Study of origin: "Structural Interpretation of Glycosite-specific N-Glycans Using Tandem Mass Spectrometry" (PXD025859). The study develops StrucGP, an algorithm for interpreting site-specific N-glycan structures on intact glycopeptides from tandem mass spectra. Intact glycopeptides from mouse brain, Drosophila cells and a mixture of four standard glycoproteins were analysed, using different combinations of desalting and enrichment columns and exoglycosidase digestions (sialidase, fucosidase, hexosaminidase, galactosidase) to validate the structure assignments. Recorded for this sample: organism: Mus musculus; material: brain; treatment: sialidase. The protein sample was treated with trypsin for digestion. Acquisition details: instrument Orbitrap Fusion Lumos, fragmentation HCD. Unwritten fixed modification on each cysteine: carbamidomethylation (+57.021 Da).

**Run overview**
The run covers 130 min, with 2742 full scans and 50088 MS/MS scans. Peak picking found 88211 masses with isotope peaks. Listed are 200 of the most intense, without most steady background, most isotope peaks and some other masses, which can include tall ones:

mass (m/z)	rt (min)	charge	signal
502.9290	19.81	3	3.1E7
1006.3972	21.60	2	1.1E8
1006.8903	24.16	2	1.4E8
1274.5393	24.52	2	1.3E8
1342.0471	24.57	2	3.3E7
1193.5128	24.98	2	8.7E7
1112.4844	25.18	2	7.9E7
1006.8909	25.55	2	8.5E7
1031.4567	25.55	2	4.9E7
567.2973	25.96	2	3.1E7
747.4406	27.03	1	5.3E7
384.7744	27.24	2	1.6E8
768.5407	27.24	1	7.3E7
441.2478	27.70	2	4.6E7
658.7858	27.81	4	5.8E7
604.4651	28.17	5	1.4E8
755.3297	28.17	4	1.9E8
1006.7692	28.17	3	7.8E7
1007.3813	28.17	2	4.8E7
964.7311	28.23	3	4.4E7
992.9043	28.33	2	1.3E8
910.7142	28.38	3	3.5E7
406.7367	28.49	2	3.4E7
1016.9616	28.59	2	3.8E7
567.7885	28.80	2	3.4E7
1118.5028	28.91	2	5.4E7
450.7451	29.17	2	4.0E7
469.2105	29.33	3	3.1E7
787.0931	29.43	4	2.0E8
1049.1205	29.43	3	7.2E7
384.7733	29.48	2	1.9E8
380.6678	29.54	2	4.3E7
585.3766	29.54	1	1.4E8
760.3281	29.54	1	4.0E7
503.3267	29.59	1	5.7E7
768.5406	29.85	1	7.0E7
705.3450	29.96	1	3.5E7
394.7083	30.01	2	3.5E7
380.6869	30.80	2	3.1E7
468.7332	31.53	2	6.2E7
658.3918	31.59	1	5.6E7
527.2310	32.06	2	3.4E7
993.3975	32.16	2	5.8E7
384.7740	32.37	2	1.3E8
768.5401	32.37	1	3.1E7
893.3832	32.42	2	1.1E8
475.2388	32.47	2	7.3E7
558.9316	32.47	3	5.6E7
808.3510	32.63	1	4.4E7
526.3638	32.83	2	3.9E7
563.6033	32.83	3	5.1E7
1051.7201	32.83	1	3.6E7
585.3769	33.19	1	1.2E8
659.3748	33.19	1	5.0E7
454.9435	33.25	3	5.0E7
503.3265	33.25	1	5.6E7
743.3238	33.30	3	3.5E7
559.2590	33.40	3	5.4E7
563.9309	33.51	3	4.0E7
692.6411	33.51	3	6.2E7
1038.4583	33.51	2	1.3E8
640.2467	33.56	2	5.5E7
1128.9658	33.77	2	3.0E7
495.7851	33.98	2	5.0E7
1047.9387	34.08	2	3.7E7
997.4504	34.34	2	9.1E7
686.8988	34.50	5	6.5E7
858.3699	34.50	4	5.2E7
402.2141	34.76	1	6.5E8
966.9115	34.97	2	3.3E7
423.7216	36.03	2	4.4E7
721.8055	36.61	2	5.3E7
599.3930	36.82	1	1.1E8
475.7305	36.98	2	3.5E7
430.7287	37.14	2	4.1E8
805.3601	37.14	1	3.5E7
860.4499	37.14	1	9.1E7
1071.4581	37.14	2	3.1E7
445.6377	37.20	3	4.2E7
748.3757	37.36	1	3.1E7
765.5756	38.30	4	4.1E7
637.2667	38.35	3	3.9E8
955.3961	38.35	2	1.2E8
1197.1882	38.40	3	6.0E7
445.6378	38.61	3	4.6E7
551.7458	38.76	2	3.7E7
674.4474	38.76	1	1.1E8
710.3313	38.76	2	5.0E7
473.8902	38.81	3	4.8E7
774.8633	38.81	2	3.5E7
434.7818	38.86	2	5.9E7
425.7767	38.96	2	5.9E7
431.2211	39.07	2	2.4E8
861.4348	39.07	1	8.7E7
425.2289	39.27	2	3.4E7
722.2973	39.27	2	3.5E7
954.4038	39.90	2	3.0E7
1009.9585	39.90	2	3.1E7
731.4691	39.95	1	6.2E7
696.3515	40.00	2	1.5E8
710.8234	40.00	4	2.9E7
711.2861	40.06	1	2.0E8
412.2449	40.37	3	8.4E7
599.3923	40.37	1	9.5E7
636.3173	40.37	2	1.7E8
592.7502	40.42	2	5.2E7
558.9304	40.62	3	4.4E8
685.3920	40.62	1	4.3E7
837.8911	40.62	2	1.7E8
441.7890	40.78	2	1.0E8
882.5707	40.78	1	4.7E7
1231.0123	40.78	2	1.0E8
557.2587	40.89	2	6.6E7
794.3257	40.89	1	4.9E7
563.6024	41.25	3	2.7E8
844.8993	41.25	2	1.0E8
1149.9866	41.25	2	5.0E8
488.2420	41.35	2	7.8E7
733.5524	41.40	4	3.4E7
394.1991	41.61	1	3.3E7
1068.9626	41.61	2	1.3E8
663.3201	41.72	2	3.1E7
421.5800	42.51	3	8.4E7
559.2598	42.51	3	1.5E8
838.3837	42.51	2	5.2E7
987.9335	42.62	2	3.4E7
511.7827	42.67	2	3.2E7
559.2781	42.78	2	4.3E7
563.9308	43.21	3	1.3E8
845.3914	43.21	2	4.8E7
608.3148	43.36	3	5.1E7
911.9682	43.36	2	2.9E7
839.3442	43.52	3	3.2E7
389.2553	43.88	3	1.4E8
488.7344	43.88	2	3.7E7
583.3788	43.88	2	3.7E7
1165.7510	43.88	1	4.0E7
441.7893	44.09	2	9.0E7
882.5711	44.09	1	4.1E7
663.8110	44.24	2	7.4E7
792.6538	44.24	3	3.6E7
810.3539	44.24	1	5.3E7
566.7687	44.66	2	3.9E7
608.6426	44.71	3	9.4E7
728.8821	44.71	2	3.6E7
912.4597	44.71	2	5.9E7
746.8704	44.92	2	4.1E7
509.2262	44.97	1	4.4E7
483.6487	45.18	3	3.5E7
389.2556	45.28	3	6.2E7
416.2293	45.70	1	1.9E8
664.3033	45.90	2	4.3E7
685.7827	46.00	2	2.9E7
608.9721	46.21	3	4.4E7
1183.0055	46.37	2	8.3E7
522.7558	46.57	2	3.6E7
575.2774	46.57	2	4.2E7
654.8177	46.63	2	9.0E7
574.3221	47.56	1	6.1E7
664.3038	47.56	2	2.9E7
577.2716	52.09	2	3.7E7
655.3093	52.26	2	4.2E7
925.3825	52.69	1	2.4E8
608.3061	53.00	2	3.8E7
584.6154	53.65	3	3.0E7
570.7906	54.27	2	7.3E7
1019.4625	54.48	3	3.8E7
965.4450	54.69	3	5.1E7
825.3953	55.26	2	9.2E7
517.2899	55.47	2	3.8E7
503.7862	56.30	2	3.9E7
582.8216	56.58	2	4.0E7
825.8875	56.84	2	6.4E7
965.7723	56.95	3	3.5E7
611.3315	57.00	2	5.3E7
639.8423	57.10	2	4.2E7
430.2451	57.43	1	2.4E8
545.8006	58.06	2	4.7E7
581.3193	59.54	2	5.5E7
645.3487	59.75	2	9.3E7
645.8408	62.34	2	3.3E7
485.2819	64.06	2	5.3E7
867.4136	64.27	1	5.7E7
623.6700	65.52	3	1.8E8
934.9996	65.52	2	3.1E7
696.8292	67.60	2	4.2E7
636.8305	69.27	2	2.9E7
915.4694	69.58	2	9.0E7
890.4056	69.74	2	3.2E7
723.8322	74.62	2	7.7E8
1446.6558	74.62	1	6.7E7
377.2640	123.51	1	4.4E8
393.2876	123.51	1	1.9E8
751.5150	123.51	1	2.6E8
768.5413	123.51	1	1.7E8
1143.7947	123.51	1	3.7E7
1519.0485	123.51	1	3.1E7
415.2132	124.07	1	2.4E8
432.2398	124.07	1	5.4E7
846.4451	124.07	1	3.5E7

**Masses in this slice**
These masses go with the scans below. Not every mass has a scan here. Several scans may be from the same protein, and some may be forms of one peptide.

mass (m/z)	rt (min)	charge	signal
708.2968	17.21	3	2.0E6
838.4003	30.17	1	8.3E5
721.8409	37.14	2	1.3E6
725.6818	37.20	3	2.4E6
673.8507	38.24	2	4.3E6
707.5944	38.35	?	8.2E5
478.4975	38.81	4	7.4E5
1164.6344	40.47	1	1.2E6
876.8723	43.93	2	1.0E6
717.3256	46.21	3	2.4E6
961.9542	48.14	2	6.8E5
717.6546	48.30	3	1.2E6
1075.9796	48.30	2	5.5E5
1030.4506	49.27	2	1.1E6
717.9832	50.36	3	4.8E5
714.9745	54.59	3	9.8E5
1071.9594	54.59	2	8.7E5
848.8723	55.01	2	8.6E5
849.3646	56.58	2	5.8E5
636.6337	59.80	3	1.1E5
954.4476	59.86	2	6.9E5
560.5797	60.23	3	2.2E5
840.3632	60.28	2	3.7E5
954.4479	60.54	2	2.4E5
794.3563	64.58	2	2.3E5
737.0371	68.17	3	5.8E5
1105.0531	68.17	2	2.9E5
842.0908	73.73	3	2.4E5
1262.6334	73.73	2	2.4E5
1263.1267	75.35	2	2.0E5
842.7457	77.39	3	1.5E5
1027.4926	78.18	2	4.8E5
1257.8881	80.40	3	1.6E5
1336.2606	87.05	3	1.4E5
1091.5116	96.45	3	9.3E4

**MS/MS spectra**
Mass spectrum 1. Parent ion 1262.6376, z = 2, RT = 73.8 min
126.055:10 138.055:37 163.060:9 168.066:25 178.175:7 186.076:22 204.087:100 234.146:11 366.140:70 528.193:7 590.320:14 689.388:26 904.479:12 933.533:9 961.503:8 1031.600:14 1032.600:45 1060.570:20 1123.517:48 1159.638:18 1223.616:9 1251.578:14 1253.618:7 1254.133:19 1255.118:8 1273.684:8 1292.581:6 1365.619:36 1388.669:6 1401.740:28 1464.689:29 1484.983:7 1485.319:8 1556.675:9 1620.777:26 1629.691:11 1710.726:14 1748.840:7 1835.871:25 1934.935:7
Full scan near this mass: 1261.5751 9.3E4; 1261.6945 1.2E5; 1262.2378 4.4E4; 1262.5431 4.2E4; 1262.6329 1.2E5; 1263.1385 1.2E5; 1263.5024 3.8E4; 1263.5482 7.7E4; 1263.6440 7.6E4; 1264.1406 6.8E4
Peak annotations: y2 234.146, b5 590.320, b6 689.388, b8 904.479, b9 961.503, b10 1060.570, y9 1123.517, b11 1159.638, y10 1251.578, precursor-H2O^2 1253.618, b12 1273.684, y11 1365.619, b13 1401.740, y12 1464.689, y14 1620.777, y15 1748.840, y16 1835.871, y17 1934.935
Assignment: YAELLVSQGVVNQPEYEEEISK
Conf.: 90%
Protein: 2-oxoglutarate dehydrogenase complex component E1 (Ogdh, Q60597)

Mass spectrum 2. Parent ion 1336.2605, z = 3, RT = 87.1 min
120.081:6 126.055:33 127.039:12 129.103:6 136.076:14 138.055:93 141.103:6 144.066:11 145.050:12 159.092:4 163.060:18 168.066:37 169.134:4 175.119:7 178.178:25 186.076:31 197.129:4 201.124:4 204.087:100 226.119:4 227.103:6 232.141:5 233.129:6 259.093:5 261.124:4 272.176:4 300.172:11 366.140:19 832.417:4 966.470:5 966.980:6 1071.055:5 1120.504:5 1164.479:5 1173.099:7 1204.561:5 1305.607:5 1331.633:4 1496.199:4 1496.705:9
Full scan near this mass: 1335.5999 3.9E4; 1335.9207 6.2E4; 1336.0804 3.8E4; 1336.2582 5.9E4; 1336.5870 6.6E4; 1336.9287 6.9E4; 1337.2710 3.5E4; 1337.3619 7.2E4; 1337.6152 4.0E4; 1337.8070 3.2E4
Peak annotations: none made
Assignment: unknown

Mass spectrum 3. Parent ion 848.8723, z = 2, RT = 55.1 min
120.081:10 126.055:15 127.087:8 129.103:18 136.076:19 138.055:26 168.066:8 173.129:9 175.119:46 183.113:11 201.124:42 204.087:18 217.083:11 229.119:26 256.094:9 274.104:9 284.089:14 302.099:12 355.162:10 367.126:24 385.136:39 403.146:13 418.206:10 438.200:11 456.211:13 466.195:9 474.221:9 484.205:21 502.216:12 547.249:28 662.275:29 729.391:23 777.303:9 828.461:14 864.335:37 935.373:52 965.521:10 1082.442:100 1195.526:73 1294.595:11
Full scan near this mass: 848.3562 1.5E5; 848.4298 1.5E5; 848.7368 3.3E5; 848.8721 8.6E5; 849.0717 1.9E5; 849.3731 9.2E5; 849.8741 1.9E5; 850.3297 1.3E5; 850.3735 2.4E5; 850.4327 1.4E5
Peak annotations: Imm-F 120.081, int. TV-CO 173.129, y1 175.119, int. TV-H2O 183.113, int. TV 201.124, int. DT 217.083, a3 274.104, b3-H2O 284.089, b3 302.099, b4-H2O 385.136, b4 403.146, y3 418.206, a5 474.221, b5-H2O 484.205, b5 502.216, y4 547.249, y5 662.275, y6 777.303, y7 864.335, y8 935.373, y9 1082.442, y10 1195.526, y11 1294.595
Assignment: EGDTVIFASDDEQDR
Conf.: 99%
Protein: Calcium-dependent secretion activator 1 (Cadps, Q80TJ1) (or a close relative)

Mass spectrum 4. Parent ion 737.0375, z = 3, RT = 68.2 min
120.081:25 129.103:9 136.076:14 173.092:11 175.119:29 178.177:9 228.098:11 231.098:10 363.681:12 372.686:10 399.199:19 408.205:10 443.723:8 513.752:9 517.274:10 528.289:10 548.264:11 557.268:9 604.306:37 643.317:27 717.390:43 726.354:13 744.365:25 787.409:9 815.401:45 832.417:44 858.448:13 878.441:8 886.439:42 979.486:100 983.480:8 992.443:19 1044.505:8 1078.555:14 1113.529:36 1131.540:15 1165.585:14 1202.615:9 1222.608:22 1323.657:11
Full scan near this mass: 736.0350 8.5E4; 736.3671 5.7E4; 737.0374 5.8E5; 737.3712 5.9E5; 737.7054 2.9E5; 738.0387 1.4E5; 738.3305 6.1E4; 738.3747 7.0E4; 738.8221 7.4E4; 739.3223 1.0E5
Peak annotations: Imm-F 120.081, int. TA 173.092, y1 175.119, b8-H2O^2 363.681, b8^2 372.686, b9-H2O^2 399.199, b9^2 408.205, b10^2 443.723, b12-H2O^2 513.752, y4 517.274, b6 528.289, b13-H2O^2 557.268, y5 604.306, b7 643.317, y6 717.390, b8-H2O 726.354, b8 744.365, a9 787.409, b9 815.401, y7 832.417, a10 858.448, b10 886.439, y8 979.486, b12 1044.505, y9 1078.555, b13-H2O 1113.529, b13 1131.540, y10 1165.585, y11 1222.608, y12 1323.657
Assignment: RGTGGVDTAATGSVFDISNLDR
Conf.: 99%
Protein: Creatine kinase U-type, mitochondrial (Ckmt1, P30275)

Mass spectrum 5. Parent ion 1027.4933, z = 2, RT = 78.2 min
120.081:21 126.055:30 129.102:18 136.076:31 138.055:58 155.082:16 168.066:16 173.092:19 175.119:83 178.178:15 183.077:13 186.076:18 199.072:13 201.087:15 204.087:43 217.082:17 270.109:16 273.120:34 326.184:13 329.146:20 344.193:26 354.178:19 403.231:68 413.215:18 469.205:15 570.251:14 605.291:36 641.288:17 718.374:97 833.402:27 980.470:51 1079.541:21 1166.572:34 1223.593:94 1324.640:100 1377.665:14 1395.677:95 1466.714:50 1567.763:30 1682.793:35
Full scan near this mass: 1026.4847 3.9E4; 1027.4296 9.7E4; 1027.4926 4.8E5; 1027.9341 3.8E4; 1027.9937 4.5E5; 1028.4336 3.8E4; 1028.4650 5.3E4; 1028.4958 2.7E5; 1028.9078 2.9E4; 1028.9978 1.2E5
Peak annotations: Imm-F 120.081, int. TA-H2O 155.082, int. TA 173.092, y1 175.119, int. DT-H2O 199.072, int. DT 217.082, b4 273.120, int. GGVD 329.146, b5-H2O 354.178, y3 403.231, b6-H2O 469.205, b7-H2O 570.251, y5 605.291, b8-H2O 641.288, y6 718.374, y7 833.402, y8 980.470, y9 1079.541, y10 1166.572, y11 1223.593, y12 1324.640, y13-H2O 1377.665, y13 1395.677, y14 1466.714, y15 1567.763, y16 1682.793
Assignment: GTGGVDTAATGSVFDISN(+0.98)LDR
Conf.: 98%
Protein: Creatine kinase U-type, mitochondrial (Ckmt1, P30275)

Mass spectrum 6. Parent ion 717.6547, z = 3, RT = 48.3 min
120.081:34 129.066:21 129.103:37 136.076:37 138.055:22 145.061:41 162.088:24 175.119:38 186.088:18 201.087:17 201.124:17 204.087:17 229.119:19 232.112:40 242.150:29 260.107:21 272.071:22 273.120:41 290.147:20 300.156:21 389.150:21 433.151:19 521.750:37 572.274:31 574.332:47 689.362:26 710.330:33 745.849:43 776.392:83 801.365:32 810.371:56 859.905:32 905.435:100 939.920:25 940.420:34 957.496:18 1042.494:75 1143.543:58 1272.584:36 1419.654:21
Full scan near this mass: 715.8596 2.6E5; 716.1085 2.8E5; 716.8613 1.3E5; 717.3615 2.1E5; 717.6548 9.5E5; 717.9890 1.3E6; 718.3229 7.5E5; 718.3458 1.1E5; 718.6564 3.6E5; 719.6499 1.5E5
Peak annotations: Imm-F 120.081, b2 145.061, y1 175.119, int. GQ 186.088, int. Q(+0.98)A 201.087, int. VQ(+0.98)-CO 201.124, int. VQ(+0.98) 229.119, int. CV-CO 232.112, int. CV 260.107, b3 273.120, int. VQ(+0.98)A 300.156, int. CVQ(+0.98) 389.150, b4 433.151, y9^2 521.750, y10^2 572.274, y5 574.332, y6 689.362, y12^2 710.330, y13^2 745.849, y7 776.392, y14-H2O^2 801.365, y14^2 810.371, y15^2 859.905, y8 905.435, y16^2 939.920, y16^2 iso1 940.420, y9 1042.494, y10 1143.543, y11 1272.584, y12 1419.654
Assignment: SGQCVQ(+0.98)AFETHESDVNSVR
Conf.: 99%
Protein: Guanine nucleotide-binding protein subunit beta-5 (Gnb5, P62881)

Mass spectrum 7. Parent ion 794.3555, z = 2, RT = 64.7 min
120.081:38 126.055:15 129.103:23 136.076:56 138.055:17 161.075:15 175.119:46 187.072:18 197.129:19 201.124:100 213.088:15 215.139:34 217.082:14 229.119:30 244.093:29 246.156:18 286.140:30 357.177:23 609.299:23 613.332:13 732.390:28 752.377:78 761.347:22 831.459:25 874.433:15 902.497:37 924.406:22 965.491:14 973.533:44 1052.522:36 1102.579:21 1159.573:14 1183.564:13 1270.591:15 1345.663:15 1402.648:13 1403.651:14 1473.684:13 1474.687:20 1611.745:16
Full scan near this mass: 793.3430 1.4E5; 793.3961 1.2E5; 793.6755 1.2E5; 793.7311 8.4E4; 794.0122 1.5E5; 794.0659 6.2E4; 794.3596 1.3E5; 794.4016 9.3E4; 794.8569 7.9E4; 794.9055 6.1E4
Peak annotations: Imm-Y 136.076, a2 161.075, y1 175.119, y6 752.377, y8 965.491, y9 1052.522, y10 1183.564, y11 1270.591
Assignment: GMESMSNVPYVMSR
Conf.: 90%
Protein: Acetyl-CoA acetyltransferase, mitochondrial (Acat1, Q8QZT1)

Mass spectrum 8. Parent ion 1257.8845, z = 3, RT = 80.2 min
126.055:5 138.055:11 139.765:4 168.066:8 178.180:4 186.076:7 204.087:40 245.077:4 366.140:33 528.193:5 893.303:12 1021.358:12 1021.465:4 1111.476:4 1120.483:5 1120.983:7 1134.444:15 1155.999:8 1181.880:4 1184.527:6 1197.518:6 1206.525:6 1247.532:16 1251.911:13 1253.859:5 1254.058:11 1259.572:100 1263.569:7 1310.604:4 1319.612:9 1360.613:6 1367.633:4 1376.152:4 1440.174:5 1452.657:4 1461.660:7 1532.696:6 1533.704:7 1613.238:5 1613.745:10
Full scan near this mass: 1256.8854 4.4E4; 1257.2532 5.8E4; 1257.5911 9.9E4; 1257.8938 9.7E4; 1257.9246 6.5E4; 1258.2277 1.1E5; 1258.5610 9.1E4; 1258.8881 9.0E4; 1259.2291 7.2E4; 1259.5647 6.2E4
Peak annotations: none made
Assignment: none found

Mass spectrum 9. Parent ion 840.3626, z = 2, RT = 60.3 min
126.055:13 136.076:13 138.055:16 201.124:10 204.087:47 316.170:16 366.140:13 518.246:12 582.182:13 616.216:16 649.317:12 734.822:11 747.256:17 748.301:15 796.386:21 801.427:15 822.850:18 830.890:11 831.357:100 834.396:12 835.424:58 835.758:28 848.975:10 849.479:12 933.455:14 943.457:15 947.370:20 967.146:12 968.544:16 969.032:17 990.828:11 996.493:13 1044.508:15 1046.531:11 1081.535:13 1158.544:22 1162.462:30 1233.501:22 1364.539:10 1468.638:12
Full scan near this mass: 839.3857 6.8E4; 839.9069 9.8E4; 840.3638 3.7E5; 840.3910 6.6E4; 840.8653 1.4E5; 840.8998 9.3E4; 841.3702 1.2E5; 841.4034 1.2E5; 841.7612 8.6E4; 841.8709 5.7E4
Peak annotations: b3 316.170, b5 518.246, y5 616.216, y6 747.256, y13^2 748.301, precursor-H2O^2 831.357, b9 933.455, y8 947.370, y10 1162.462, y11 1233.501, y12 1364.539
Assignment: AIMMASQSLMCGHQD
Conf.: 90%
Protein: Acetyl-CoA acetyltransferase, mitochondrial (Acat1, Q8QZT1)

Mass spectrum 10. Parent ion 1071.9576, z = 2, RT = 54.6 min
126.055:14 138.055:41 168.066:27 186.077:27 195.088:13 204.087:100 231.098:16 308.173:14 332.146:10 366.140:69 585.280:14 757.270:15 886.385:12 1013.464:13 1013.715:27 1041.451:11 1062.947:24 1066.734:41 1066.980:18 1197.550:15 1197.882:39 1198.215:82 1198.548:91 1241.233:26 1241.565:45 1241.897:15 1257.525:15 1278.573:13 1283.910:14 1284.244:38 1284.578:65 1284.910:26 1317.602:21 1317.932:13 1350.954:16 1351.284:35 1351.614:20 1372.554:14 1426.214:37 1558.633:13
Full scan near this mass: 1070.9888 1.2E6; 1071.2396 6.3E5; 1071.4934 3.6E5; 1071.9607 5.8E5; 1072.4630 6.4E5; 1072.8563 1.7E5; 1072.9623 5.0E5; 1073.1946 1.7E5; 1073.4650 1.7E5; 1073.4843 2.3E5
Peak annotations: b2 195.088, b3 308.173, b5 585.280, b7 886.385, y10 1041.451, precursor-H2O^2 1062.947, y12 1257.525, y13 1372.554, y14 1558.633
Assignment: GHINYWDSETGENDSFSGK
Conf.: 90%
Protein: WD repeat-containing protein 1 (Wdr1, O88342)

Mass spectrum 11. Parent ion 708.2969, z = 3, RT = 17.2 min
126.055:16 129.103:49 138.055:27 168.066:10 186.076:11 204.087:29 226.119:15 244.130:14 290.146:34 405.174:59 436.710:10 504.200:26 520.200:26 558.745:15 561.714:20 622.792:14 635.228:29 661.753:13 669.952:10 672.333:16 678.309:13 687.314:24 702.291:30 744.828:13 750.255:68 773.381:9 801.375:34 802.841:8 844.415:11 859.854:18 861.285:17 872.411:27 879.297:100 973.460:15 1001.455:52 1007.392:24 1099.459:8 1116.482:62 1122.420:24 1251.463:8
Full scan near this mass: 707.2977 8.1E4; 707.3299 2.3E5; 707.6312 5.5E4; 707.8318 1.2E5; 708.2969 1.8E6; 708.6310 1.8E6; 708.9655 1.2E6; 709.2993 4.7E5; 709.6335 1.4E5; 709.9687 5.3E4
Peak annotations: y2 290.146, y3 405.174, y4 520.200, y5 635.228, b13-H2O^2 678.309, b13^2 687.314, precursor-H2O^3 702.291, b14^2 744.828, y6 750.255, b16^2 859.854
Assignment: RQGAEGTPSPNYDDDDDDR
Conf.: 65%
Protein: E3 ubiquitin-protein ligase CBL (CBL, A0A8V0ZY53, Gallus gallus), if the peptide is right

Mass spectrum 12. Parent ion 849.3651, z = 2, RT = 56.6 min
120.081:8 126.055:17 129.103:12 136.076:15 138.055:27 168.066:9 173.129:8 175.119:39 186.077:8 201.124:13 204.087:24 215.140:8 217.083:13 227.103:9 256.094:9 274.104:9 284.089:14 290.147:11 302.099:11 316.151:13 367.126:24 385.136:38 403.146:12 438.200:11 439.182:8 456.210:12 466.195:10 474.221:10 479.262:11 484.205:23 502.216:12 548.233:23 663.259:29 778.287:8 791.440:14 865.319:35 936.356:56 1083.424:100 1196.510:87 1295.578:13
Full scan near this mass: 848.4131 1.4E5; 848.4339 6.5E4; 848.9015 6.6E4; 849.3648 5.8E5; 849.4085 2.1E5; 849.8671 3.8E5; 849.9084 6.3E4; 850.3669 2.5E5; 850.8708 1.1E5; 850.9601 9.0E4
Compared with scan 3, this peptide measures about 0.99 Da heavier. Recurring here: that scan's b3, b4, b5 and y1. Shifted by that mass: that scan's y4 to 548.233, y5 to 663.259, y6 to 778.287, y7 to 865.319, y8 to 936.356.
Peak annotations: Imm-F 120.081, int. TV-CO 173.129, y1 175.119, int. TV 201.124, int. DT 217.083, a3 274.104, b3-H2O 284.089, y2 290.147, b3 302.099, int. DTV 316.151, b4-H2O 385.136, b4 403.146, a5 474.221, b5-H2O 484.205, b5 502.216, y4 548.233, y5 663.259, y6 778.287, y7 865.319, y8 936.356, y9 1083.424, y10 1196.510, y11 1295.578
Assignment: EGDTVIFASDDEQ(+0.98)DR
Conf.: 95%
Protein: Calcium-dependent secretion activator 1 (Cadps, Q80TJ1) (or a close relative)

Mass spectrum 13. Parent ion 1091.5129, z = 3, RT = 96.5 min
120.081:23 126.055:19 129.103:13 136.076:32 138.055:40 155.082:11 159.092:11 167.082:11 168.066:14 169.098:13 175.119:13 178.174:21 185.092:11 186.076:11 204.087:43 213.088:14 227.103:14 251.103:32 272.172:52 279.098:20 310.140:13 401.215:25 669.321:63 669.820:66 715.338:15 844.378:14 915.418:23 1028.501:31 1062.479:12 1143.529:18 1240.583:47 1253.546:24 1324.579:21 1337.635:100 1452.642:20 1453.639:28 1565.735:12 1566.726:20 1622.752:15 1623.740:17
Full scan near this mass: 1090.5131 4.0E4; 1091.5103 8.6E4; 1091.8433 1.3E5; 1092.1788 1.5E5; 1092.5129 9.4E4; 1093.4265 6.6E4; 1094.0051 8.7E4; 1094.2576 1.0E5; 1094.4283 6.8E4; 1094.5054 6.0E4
Peak annotations: Imm-F 120.081, Imm-Y 136.076, int. GP 155.082, int. PS-H2O 167.082, y1 175.119, int. PS 185.092, int. PD 213.088, int. EP 227.103, a2 251.103, y2 272.172, b2 279.098, int. PPD 310.140, y3 401.215, y12^2 669.321, y12^2 iso1 669.820, y6 715.338, y7 844.378, y8 915.418, y9 1028.501, y10 1143.529, y11 1240.583, b10 1253.546, b11 1324.579, y12 1337.635, b12 1452.642, b12 iso1 1453.639, b13 1565.735, b13 iso1 1566.726, b14 1622.752
Assignment: DYLGDFIEHYAQLGPSQPPDLAQ(+0.98)AQDEPR at M+1
Conf.: 75%
Alternative assignments: DYLGDFIEHYAQLGPSQ(+0.98)PPDLAQ(+0.98)AQDEPR (confidence 15%)
Deamidation and a 13C precursor both add about 1 Da.
Protein: Transcriptional activator protein Pur-alpha (Pura, P42669)

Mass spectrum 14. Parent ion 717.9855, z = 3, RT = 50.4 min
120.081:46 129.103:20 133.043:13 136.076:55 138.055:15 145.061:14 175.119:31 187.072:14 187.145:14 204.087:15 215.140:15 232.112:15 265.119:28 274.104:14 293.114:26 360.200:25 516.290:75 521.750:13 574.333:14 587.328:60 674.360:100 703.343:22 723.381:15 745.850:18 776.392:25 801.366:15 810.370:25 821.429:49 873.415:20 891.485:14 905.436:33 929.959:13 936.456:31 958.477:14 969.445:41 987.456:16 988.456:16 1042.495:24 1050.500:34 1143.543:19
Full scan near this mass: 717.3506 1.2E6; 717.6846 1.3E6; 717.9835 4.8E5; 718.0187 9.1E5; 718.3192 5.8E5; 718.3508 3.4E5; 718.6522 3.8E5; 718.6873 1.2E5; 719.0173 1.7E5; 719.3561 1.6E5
Against scan 6, this peptide measures about 0.99 Da heavier. The peaks in common include that scan's y5, y7, y8, y9, y9^2, y10, y13^2 and y14^2. Moved by the same mass: that scan's b3 to 274.104.
Peak annotations: Imm-F 120.081, Imm-C(cam) 133.043, b2 145.061, y1 175.119, b3 274.104, y9^2 521.750, y5 574.333, y13^2 745.850, y7 776.392, y14-H2O^2 801.366, y14^2 810.370, y8 905.436, y9 1042.495, y10 1143.543
Assignment: SGQ(+0.98)CVQ(+0.98)AFETHESDVNSVR
Conf.: 80%
Alternative assignments: SGQ(+0.98)CVQAFETHESDVNSVR at M+1 (confidence 10%); SGQCVQ(+0.98)AFETHESDVNSVR at M+1 (confidence 10%)
Deamidation and a 13C precursor both add about 1 Da.
Protein: Guanine nucleotide-binding protein subunit beta-5 (Gnb5, P62881)

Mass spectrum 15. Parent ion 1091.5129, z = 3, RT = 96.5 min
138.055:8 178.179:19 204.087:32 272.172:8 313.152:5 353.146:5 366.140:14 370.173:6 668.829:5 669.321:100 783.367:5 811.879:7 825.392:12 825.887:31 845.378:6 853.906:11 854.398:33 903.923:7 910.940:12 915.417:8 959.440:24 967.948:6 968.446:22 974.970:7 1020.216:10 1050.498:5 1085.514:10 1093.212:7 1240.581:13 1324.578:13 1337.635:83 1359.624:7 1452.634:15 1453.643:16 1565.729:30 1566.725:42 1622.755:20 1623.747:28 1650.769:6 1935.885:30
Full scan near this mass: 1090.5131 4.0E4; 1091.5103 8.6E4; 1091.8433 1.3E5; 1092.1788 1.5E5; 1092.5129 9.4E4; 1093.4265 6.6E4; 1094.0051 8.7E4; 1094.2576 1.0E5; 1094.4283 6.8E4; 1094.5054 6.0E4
Peak annotations: y2 272.172, y12^2 669.321, b13^2 783.367, b14^2 811.879, y15^2 825.887, y16^2 854.398, b16^2 903.923, y17^2 910.940, y8 915.417, b17-H2O^2 959.440, b17^2 968.446, y18^2 974.970, precursor-H2O^3 1085.514, y11 1240.581, b11 1324.578, y12 1337.635, b12 1452.634, b12 iso1 1453.643, b13 1565.729, b13 iso1 1566.725, b14 1622.755, b14 iso1 1623.747, y15 1650.769, b17 1935.885
Assignment: DYLGDFIEHYAQLGPSQ(+0.98)PPDLAQ(+0.98)AQDEPR
Conf.: 45%
Alternative assignments: DYLGDFIEHYAQLGPSQ(+0.98)PPDLAQAQ(+0.98)DEPR (confidence 40%)
The peaks do not settle the modification site.
Protein: Transcriptional activator protein Pur-alpha (Pura, P42669)

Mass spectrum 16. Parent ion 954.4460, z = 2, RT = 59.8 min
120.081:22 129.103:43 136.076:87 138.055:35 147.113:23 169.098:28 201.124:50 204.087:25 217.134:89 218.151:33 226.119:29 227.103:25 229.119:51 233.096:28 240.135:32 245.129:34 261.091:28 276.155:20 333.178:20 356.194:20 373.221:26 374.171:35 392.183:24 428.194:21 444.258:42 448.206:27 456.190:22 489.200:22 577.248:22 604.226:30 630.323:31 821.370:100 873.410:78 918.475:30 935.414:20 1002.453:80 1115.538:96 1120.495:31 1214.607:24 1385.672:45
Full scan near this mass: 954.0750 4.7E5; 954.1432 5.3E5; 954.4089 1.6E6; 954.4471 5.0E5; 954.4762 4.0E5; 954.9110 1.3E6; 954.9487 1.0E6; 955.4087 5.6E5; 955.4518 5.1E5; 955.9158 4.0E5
Peak annotations: Imm-Y 136.076, int. AP 169.098, a2 201.124, b2 229.119, y3-NH3 356.194, y3 373.221, b3-H2O 374.171, b3 392.183, y4 444.258, y6 630.323, y9 873.410, y10 1002.453, y11 1115.538, y12 1214.607, y14 1385.672
Assignment: EVYMGNVIQ(+0.98)GGEGQ(+0.98)APTR
Conf.: 99%
Protein: Acetyl-CoA acetyltransferase, mitochondrial (Acat1, Q8QZT1)

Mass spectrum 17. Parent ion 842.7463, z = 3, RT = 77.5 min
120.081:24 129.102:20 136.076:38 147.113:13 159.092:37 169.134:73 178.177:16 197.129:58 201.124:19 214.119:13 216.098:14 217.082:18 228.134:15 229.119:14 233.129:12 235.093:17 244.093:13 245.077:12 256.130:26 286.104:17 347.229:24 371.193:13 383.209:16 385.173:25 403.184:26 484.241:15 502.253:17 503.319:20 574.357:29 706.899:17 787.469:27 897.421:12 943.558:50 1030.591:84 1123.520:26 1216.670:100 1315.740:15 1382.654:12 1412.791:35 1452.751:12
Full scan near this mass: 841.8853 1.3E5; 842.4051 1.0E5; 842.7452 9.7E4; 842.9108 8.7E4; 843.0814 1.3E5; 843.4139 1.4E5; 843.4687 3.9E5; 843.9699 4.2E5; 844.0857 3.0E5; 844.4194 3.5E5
Peak annotations: y1-H2O 129.102, Imm-Y 136.076, y1 147.113, y3 347.229, y7 897.421, y9 1123.520
Assignment: YAELLVSQ(+0.98)GVVNQ(+0.98)PEYEEEISK
Conf.: 15%
Alternative assignments: YAELLVSQ(+0.98)GVVN(+0.98)QPEYEEEISK (confidence 15%); YAELLVSQGVVN(+0.98)Q(+0.98)PEYEEEISK (confidence 10%)
The peaks do not settle the modification site.
Protein: 2-oxoglutarate dehydrogenase complex component E1 (Ogdh, Q60597), if the peptide is right

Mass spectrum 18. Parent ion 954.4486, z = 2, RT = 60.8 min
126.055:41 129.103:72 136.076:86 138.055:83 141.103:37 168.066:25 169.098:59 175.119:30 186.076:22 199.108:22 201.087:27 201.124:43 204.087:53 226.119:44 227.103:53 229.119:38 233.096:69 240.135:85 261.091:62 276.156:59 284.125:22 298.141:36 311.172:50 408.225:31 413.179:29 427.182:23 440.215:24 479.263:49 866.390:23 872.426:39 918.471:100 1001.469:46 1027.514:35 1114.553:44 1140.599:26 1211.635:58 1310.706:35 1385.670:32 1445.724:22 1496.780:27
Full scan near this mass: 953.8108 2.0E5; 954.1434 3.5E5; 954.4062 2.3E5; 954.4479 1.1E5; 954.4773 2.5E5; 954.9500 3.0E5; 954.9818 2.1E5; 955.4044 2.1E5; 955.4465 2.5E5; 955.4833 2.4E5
Peak annotations: Imm-Y 136.076, y1 175.119, a2 201.124, b2 229.119, y9 872.426, y10 1001.469, y11 1114.553, y14 1385.670
Assignment: EVYMGN(+0.98)VIQ(+0.98)GGEGQAPTR
Conf.: 85%
Protein: Acetyl-CoA acetyltransferase, mitochondrial (Acat1, Q8QZT1)

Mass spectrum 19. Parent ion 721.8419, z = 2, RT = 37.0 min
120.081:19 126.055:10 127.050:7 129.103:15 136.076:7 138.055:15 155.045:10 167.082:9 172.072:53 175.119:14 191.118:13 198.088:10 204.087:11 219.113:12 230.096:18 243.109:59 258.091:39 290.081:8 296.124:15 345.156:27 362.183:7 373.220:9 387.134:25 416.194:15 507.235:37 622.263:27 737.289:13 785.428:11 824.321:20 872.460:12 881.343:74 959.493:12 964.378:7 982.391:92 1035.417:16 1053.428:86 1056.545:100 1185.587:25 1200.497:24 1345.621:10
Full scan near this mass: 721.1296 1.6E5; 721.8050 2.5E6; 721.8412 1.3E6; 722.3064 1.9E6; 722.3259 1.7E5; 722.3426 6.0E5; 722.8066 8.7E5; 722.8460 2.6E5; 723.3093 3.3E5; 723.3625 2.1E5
Peak annotations: y1 175.119, a2 230.096, b2 258.091, y3 373.220, b3 387.134, y8 785.428, y9 872.460, y10 959.493, b11-NH3 1053.428, y11 1056.545, y12 1185.587, y13 1345.621
Assignment: PCEPSSGGLANPTR
Conf.: 99%
Protein: Neurexin-1 (Nrxn1, Q9CS84)

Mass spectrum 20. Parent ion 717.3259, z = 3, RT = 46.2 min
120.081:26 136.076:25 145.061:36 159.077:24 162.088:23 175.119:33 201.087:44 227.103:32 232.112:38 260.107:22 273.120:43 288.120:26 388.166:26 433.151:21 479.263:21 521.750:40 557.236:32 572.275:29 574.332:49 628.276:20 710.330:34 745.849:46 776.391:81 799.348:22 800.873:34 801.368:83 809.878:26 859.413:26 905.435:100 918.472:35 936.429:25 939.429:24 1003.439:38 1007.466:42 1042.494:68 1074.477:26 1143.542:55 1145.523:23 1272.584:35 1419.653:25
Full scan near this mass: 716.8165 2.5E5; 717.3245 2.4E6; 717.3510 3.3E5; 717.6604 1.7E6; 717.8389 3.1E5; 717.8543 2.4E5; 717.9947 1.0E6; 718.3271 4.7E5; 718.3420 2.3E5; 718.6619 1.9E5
Against scan 6, the neutral mass is about 0.99 Da lighter. Shared peaks include that scan's y9, y9^2, y10, y10^2, y11, y12, y12^2 and y13^2. Moved by the same mass, divided by the ion's charge: scan 6's y14^2 to 809.878, y15^2 to 859.413, y16^2 to 939.429.
Peak annotations: Imm-F 120.081, b2 145.061, y1 175.119, int. CV-CO 232.112, int. CV 260.107, b3 273.120, int. QCV 388.166, b4 433.151, y9^2 521.750, y10^2 572.275, y5 574.332, y12^2 710.330, y13^2 745.849, y7 776.391, y14-H2O^2 800.873, y14-NH3^2 801.368, y14^2 809.878, y15^2 859.413, y8 905.435, y16^2 939.429, y9 1042.494, y10 1143.542, y11 1272.584, y12 1419.653
Assignment: SGQCVQAFETHESDVNSVR
Conf.: 99%
Protein: Guanine nucleotide-binding protein subunit beta-5 (Gnb5, P62881)

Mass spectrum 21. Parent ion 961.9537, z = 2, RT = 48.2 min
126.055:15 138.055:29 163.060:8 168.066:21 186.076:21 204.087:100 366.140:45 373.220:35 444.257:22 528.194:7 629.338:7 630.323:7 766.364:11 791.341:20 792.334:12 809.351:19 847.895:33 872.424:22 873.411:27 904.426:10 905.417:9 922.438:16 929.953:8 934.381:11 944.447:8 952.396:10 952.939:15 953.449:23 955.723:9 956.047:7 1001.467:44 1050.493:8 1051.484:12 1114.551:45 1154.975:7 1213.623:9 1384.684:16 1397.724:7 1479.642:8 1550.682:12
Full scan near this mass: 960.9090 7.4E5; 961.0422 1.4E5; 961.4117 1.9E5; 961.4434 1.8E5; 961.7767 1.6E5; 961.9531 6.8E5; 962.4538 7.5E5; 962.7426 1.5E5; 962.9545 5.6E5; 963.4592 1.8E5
Compared with scan 16, this peptide measures about 15.02 Da heavier. The peaks in common include that scan's y3, y4, y6 and y9.
Peak annotations: y3 373.220, y4 444.257, y6 630.323, y15^2 766.364, b7-H2O 791.341, b7 809.351, y16^2 847.895, y9 873.411, b8-H2O 904.426, b8-NH3 905.417, b8 922.438, precursor-CH4SO^2 929.953, precursor-H2O^2 952.939, precursor-H2O^2 iso1 953.449, y10 1001.467, b9 1050.493, y11 1114.551, y12 1213.623, y14 1384.684, b14 1479.642, b15 1550.682
Assignment: EVYM(+15.99)GNVIQGGEGQ(+0.98)APTR
Conf.: 50%
Alternative assignments: EVYM(+15.99)GNVIQ(+0.98)GGEGQAPTR (confidence 45%)
The peaks do not settle the modification site.
Protein: Acetyl-CoA acetyltransferase, mitochondrial (Acat1, Q8QZT1)

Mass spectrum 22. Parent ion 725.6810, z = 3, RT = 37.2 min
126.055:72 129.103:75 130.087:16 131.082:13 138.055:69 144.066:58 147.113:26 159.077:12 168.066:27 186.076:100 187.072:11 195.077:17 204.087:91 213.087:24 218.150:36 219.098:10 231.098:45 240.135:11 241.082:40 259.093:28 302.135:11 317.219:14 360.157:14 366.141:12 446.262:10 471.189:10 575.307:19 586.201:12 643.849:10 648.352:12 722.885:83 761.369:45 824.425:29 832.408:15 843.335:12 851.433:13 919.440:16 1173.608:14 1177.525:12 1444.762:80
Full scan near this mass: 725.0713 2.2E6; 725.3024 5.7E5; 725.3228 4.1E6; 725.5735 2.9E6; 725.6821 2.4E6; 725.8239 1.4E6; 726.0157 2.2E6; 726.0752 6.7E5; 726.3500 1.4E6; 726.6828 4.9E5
Peak annotations: none made
Assignment: unidentified

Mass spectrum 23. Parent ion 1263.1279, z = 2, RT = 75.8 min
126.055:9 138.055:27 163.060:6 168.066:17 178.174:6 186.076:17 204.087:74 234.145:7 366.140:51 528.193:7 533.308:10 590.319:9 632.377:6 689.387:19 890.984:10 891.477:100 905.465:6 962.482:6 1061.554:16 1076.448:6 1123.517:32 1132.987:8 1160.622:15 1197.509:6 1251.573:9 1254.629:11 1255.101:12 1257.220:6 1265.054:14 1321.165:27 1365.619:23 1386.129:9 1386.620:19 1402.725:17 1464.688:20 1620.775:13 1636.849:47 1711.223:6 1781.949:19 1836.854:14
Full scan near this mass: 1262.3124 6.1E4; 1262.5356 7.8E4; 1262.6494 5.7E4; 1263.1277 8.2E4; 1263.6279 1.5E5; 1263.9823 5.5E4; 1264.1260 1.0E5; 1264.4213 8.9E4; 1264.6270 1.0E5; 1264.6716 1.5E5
Relative to scan 1, this peptide measures about 0.98 Da heavier. Shared peaks include that scan's b5, b6, y2, y9, y10, y11, y12 and y14. Moved by the same mass: scan 1's b8 to 905.465, b9 to 962.482, b10 to 1061.554, b11 to 1160.622, b13 to 1402.725.
Peak annotations: y2 234.145, b5 590.319, b6 689.387, b8 905.465, b9 962.482, b10 1061.554, y9 1123.517, b11 1160.622, y10 1251.573, y11 1365.619, b13 1402.725, y12 1464.688, y14 1620.775, y16 1836.854
Assignment: YAELLVSQ(+0.98)GVVNQPEYEEEISK
Conf.: 85%
Protein: 2-oxoglutarate dehydrogenase complex component E1 (Ogdh, Q60597)

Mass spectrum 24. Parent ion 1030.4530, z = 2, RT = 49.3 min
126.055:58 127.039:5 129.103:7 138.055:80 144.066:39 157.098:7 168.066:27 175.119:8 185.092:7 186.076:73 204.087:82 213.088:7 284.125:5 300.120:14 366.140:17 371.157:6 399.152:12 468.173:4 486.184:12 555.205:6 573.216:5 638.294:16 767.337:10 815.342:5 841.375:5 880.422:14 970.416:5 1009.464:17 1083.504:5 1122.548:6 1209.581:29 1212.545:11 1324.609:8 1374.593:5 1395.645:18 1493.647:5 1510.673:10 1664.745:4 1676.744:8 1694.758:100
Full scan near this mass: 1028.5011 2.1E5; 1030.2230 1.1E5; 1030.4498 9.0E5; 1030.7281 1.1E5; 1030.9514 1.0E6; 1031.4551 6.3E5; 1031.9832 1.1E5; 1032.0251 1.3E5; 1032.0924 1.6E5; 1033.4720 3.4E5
Peak annotations: oxonium HexNAc fragment 138.055, oxonium HexNAc fragment 144.066, a2 157.098, oxonium HexNAc-2H2O 168.066, y1 175.119, b2 185.092, oxonium HexNAc-H2O 186.076, oxonium HexNAc 204.087, int. PD 213.088, int. PDA 284.125, b3 300.120, oxonium HexHexNAc 366.140, b4 371.157, int. PDAD 399.152, b5-H2O 468.173, b5 486.184, b6-H2O 555.205, b6 573.216, y6 638.294, y7 767.337, b8 815.342, y8 880.422, y9 1009.464, y10 1122.548, y11 1209.581, y12 1324.609, y13 1395.645, y14-NH3 1493.647, y14 1510.673, Y0 1694.758
Assignment: SPDADSIEIEGTSSMR and O-linked sugar of composition HexNAc1Hex1 (+365.132 Da), position not fixed by the fragments
Conf.: 90%
Protein: Neurocan core protein (Ncan, P55066)

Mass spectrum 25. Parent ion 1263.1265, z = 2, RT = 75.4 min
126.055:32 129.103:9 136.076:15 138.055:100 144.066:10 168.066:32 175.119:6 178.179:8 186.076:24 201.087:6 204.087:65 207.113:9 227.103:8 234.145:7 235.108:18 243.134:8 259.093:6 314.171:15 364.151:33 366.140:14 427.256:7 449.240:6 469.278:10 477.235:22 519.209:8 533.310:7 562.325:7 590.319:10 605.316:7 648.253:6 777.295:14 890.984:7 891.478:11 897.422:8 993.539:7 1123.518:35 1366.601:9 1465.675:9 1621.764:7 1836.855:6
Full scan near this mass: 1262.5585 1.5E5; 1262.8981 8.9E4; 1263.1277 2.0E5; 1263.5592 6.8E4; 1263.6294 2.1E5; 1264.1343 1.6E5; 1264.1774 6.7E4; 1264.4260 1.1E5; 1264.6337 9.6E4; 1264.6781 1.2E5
Same precursor as scan 23 and at about the same time. A modification may sit on another residue here, which would move the fragments between the two sites. Recurring here: that scan's b5, y2, y9 and y16.
Peak annotations: y1-H2O 129.103, Imm-Y 136.076, a2 207.113, y2 234.145, b2 235.108, int. AEL 314.171, b3 364.151, int. AELL 427.256, a4 449.240, b4 477.235, int. Q(+0.98)PEY 519.209, a5 562.325, b5 590.319, y5 605.316, int. PEYEE 648.253, int. PEYEEE 777.295, y7 897.422, y9 1123.518, y11 1366.601, y12 1465.675, y14 1621.764, y16 1836.855
Assignment: YAELLVSQGVVNQ(+0.98)PEYEEEISK
Conf.: 55%
Alternative assignments: YAELLVSQGVVN(+0.98)QPEYEEEISK (confidence 45%)
The peaks do not settle the modification site.
Protein: 2-oxoglutarate dehydrogenase complex component E1 (Ogdh, Q60597)

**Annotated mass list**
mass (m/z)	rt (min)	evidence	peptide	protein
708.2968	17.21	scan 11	RQGAEGTPSPNYDDDDDDR (uncertain)	CBL, if the peptide is right
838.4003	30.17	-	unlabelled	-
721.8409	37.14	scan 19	PCEPSSGGLANPTR	Nrxn1
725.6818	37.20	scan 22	unlabelled	-
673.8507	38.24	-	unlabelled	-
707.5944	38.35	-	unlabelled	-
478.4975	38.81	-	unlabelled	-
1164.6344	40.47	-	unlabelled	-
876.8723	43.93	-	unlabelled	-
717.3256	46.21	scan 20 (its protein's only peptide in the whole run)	SGQCVQAFETHESDVNSVR	Gnb5 (rests on one peptide)
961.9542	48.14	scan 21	EVYM(+15.99)GNVIQGGEGQ(+0.98)APTR (site uncertain)	Acat1
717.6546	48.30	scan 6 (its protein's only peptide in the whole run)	SGQCVQ(+0.98)AFETHESDVNSVR	Gnb5 (rests on one peptide)
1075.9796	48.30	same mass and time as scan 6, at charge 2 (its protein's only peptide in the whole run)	SGQCVQ(+0.98)AFETHESDVNSVR	Gnb5 (rests on one peptide)
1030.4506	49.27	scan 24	SPDADSIEIEGTSSMR plus O-linked sugar of composition HexNAc1Hex1 (+365.132 Da), site not determined	Ncan
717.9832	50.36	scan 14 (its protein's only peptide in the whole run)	SGQ(+0.98)CVQ(+0.98)AFETHESDVNSVR (uncertain)	Gnb5 (rests on one peptide)
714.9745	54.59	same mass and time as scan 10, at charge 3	GHINYWDSETGENDSFSGK	Wdr1
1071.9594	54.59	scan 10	GHINYWDSETGENDSFSGK	Wdr1
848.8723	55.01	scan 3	EGDTVIFASDDEQDR	Cadps (or a close relative)
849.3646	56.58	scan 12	EGDTVIFASDDEQ(+0.98)DR	Cadps (or a close relative)
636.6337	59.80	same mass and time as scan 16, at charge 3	EVYMGNVIQ(+0.98)GGEGQ(+0.98)APTR	Acat1
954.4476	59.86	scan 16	EVYMGNVIQ(+0.98)GGEGQ(+0.98)APTR	Acat1
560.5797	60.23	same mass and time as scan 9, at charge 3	AIMMASQSLMCGHQD	Acat1
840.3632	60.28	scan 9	AIMMASQSLMCGHQD	Acat1
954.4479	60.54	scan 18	EVYMGN(+0.98)VIQ(+0.98)GGEGQAPTR	Acat1
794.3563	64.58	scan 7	GMESMSNVPYVMSR	Acat1
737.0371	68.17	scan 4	RGTGGVDTAATGSVFDISNLDR	Ckmt1
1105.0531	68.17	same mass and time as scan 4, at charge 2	RGTGGVDTAATGSVFDISNLDR	Ckmt1
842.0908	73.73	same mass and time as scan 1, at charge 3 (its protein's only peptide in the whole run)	YAELLVSQGVVNQPEYEEEISK	Ogdh (rests on one peptide)
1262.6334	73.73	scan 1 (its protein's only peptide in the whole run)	YAELLVSQGVVNQPEYEEEISK	Ogdh (rests on one peptide)
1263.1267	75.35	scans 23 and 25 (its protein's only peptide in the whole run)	YAELLVSQ(+0.98)GVVNQPEYEEEISK	Ogdh (rests on one peptide)
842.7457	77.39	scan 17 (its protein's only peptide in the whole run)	YAELLVSQ(+0.98)GVVNQ(+0.98)PEYEEEISK (only a guess)	Ogdh, if the peptide is right (rests on one peptide)
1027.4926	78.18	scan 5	GTGGVDTAATGSVFDISN(+0.98)LDR	Ckmt1
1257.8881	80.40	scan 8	unlabelled	-
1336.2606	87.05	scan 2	unlabelled	-
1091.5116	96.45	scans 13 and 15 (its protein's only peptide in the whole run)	DYLGDFIEHYAQLGPSQPPDLAQ(+0.98)AQDEPR at M+1 (uncertain)	Pura (rests on one peptide)

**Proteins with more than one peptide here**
- Scans 4 and 5: 2 peptides of Creatine kinase U-type, mitochondrial (Ckmt1, P30275). These scans cover residues 354-375 of its 418 residues.
- Scans 7, 9, 16, 18 and 21: 3 peptides of Acetyl-CoA acetyltransferase, mitochondrial (Acat1, Q8QZT1). These scans cover residues 85-102, 129-143 and 149-162 of its 424 residues.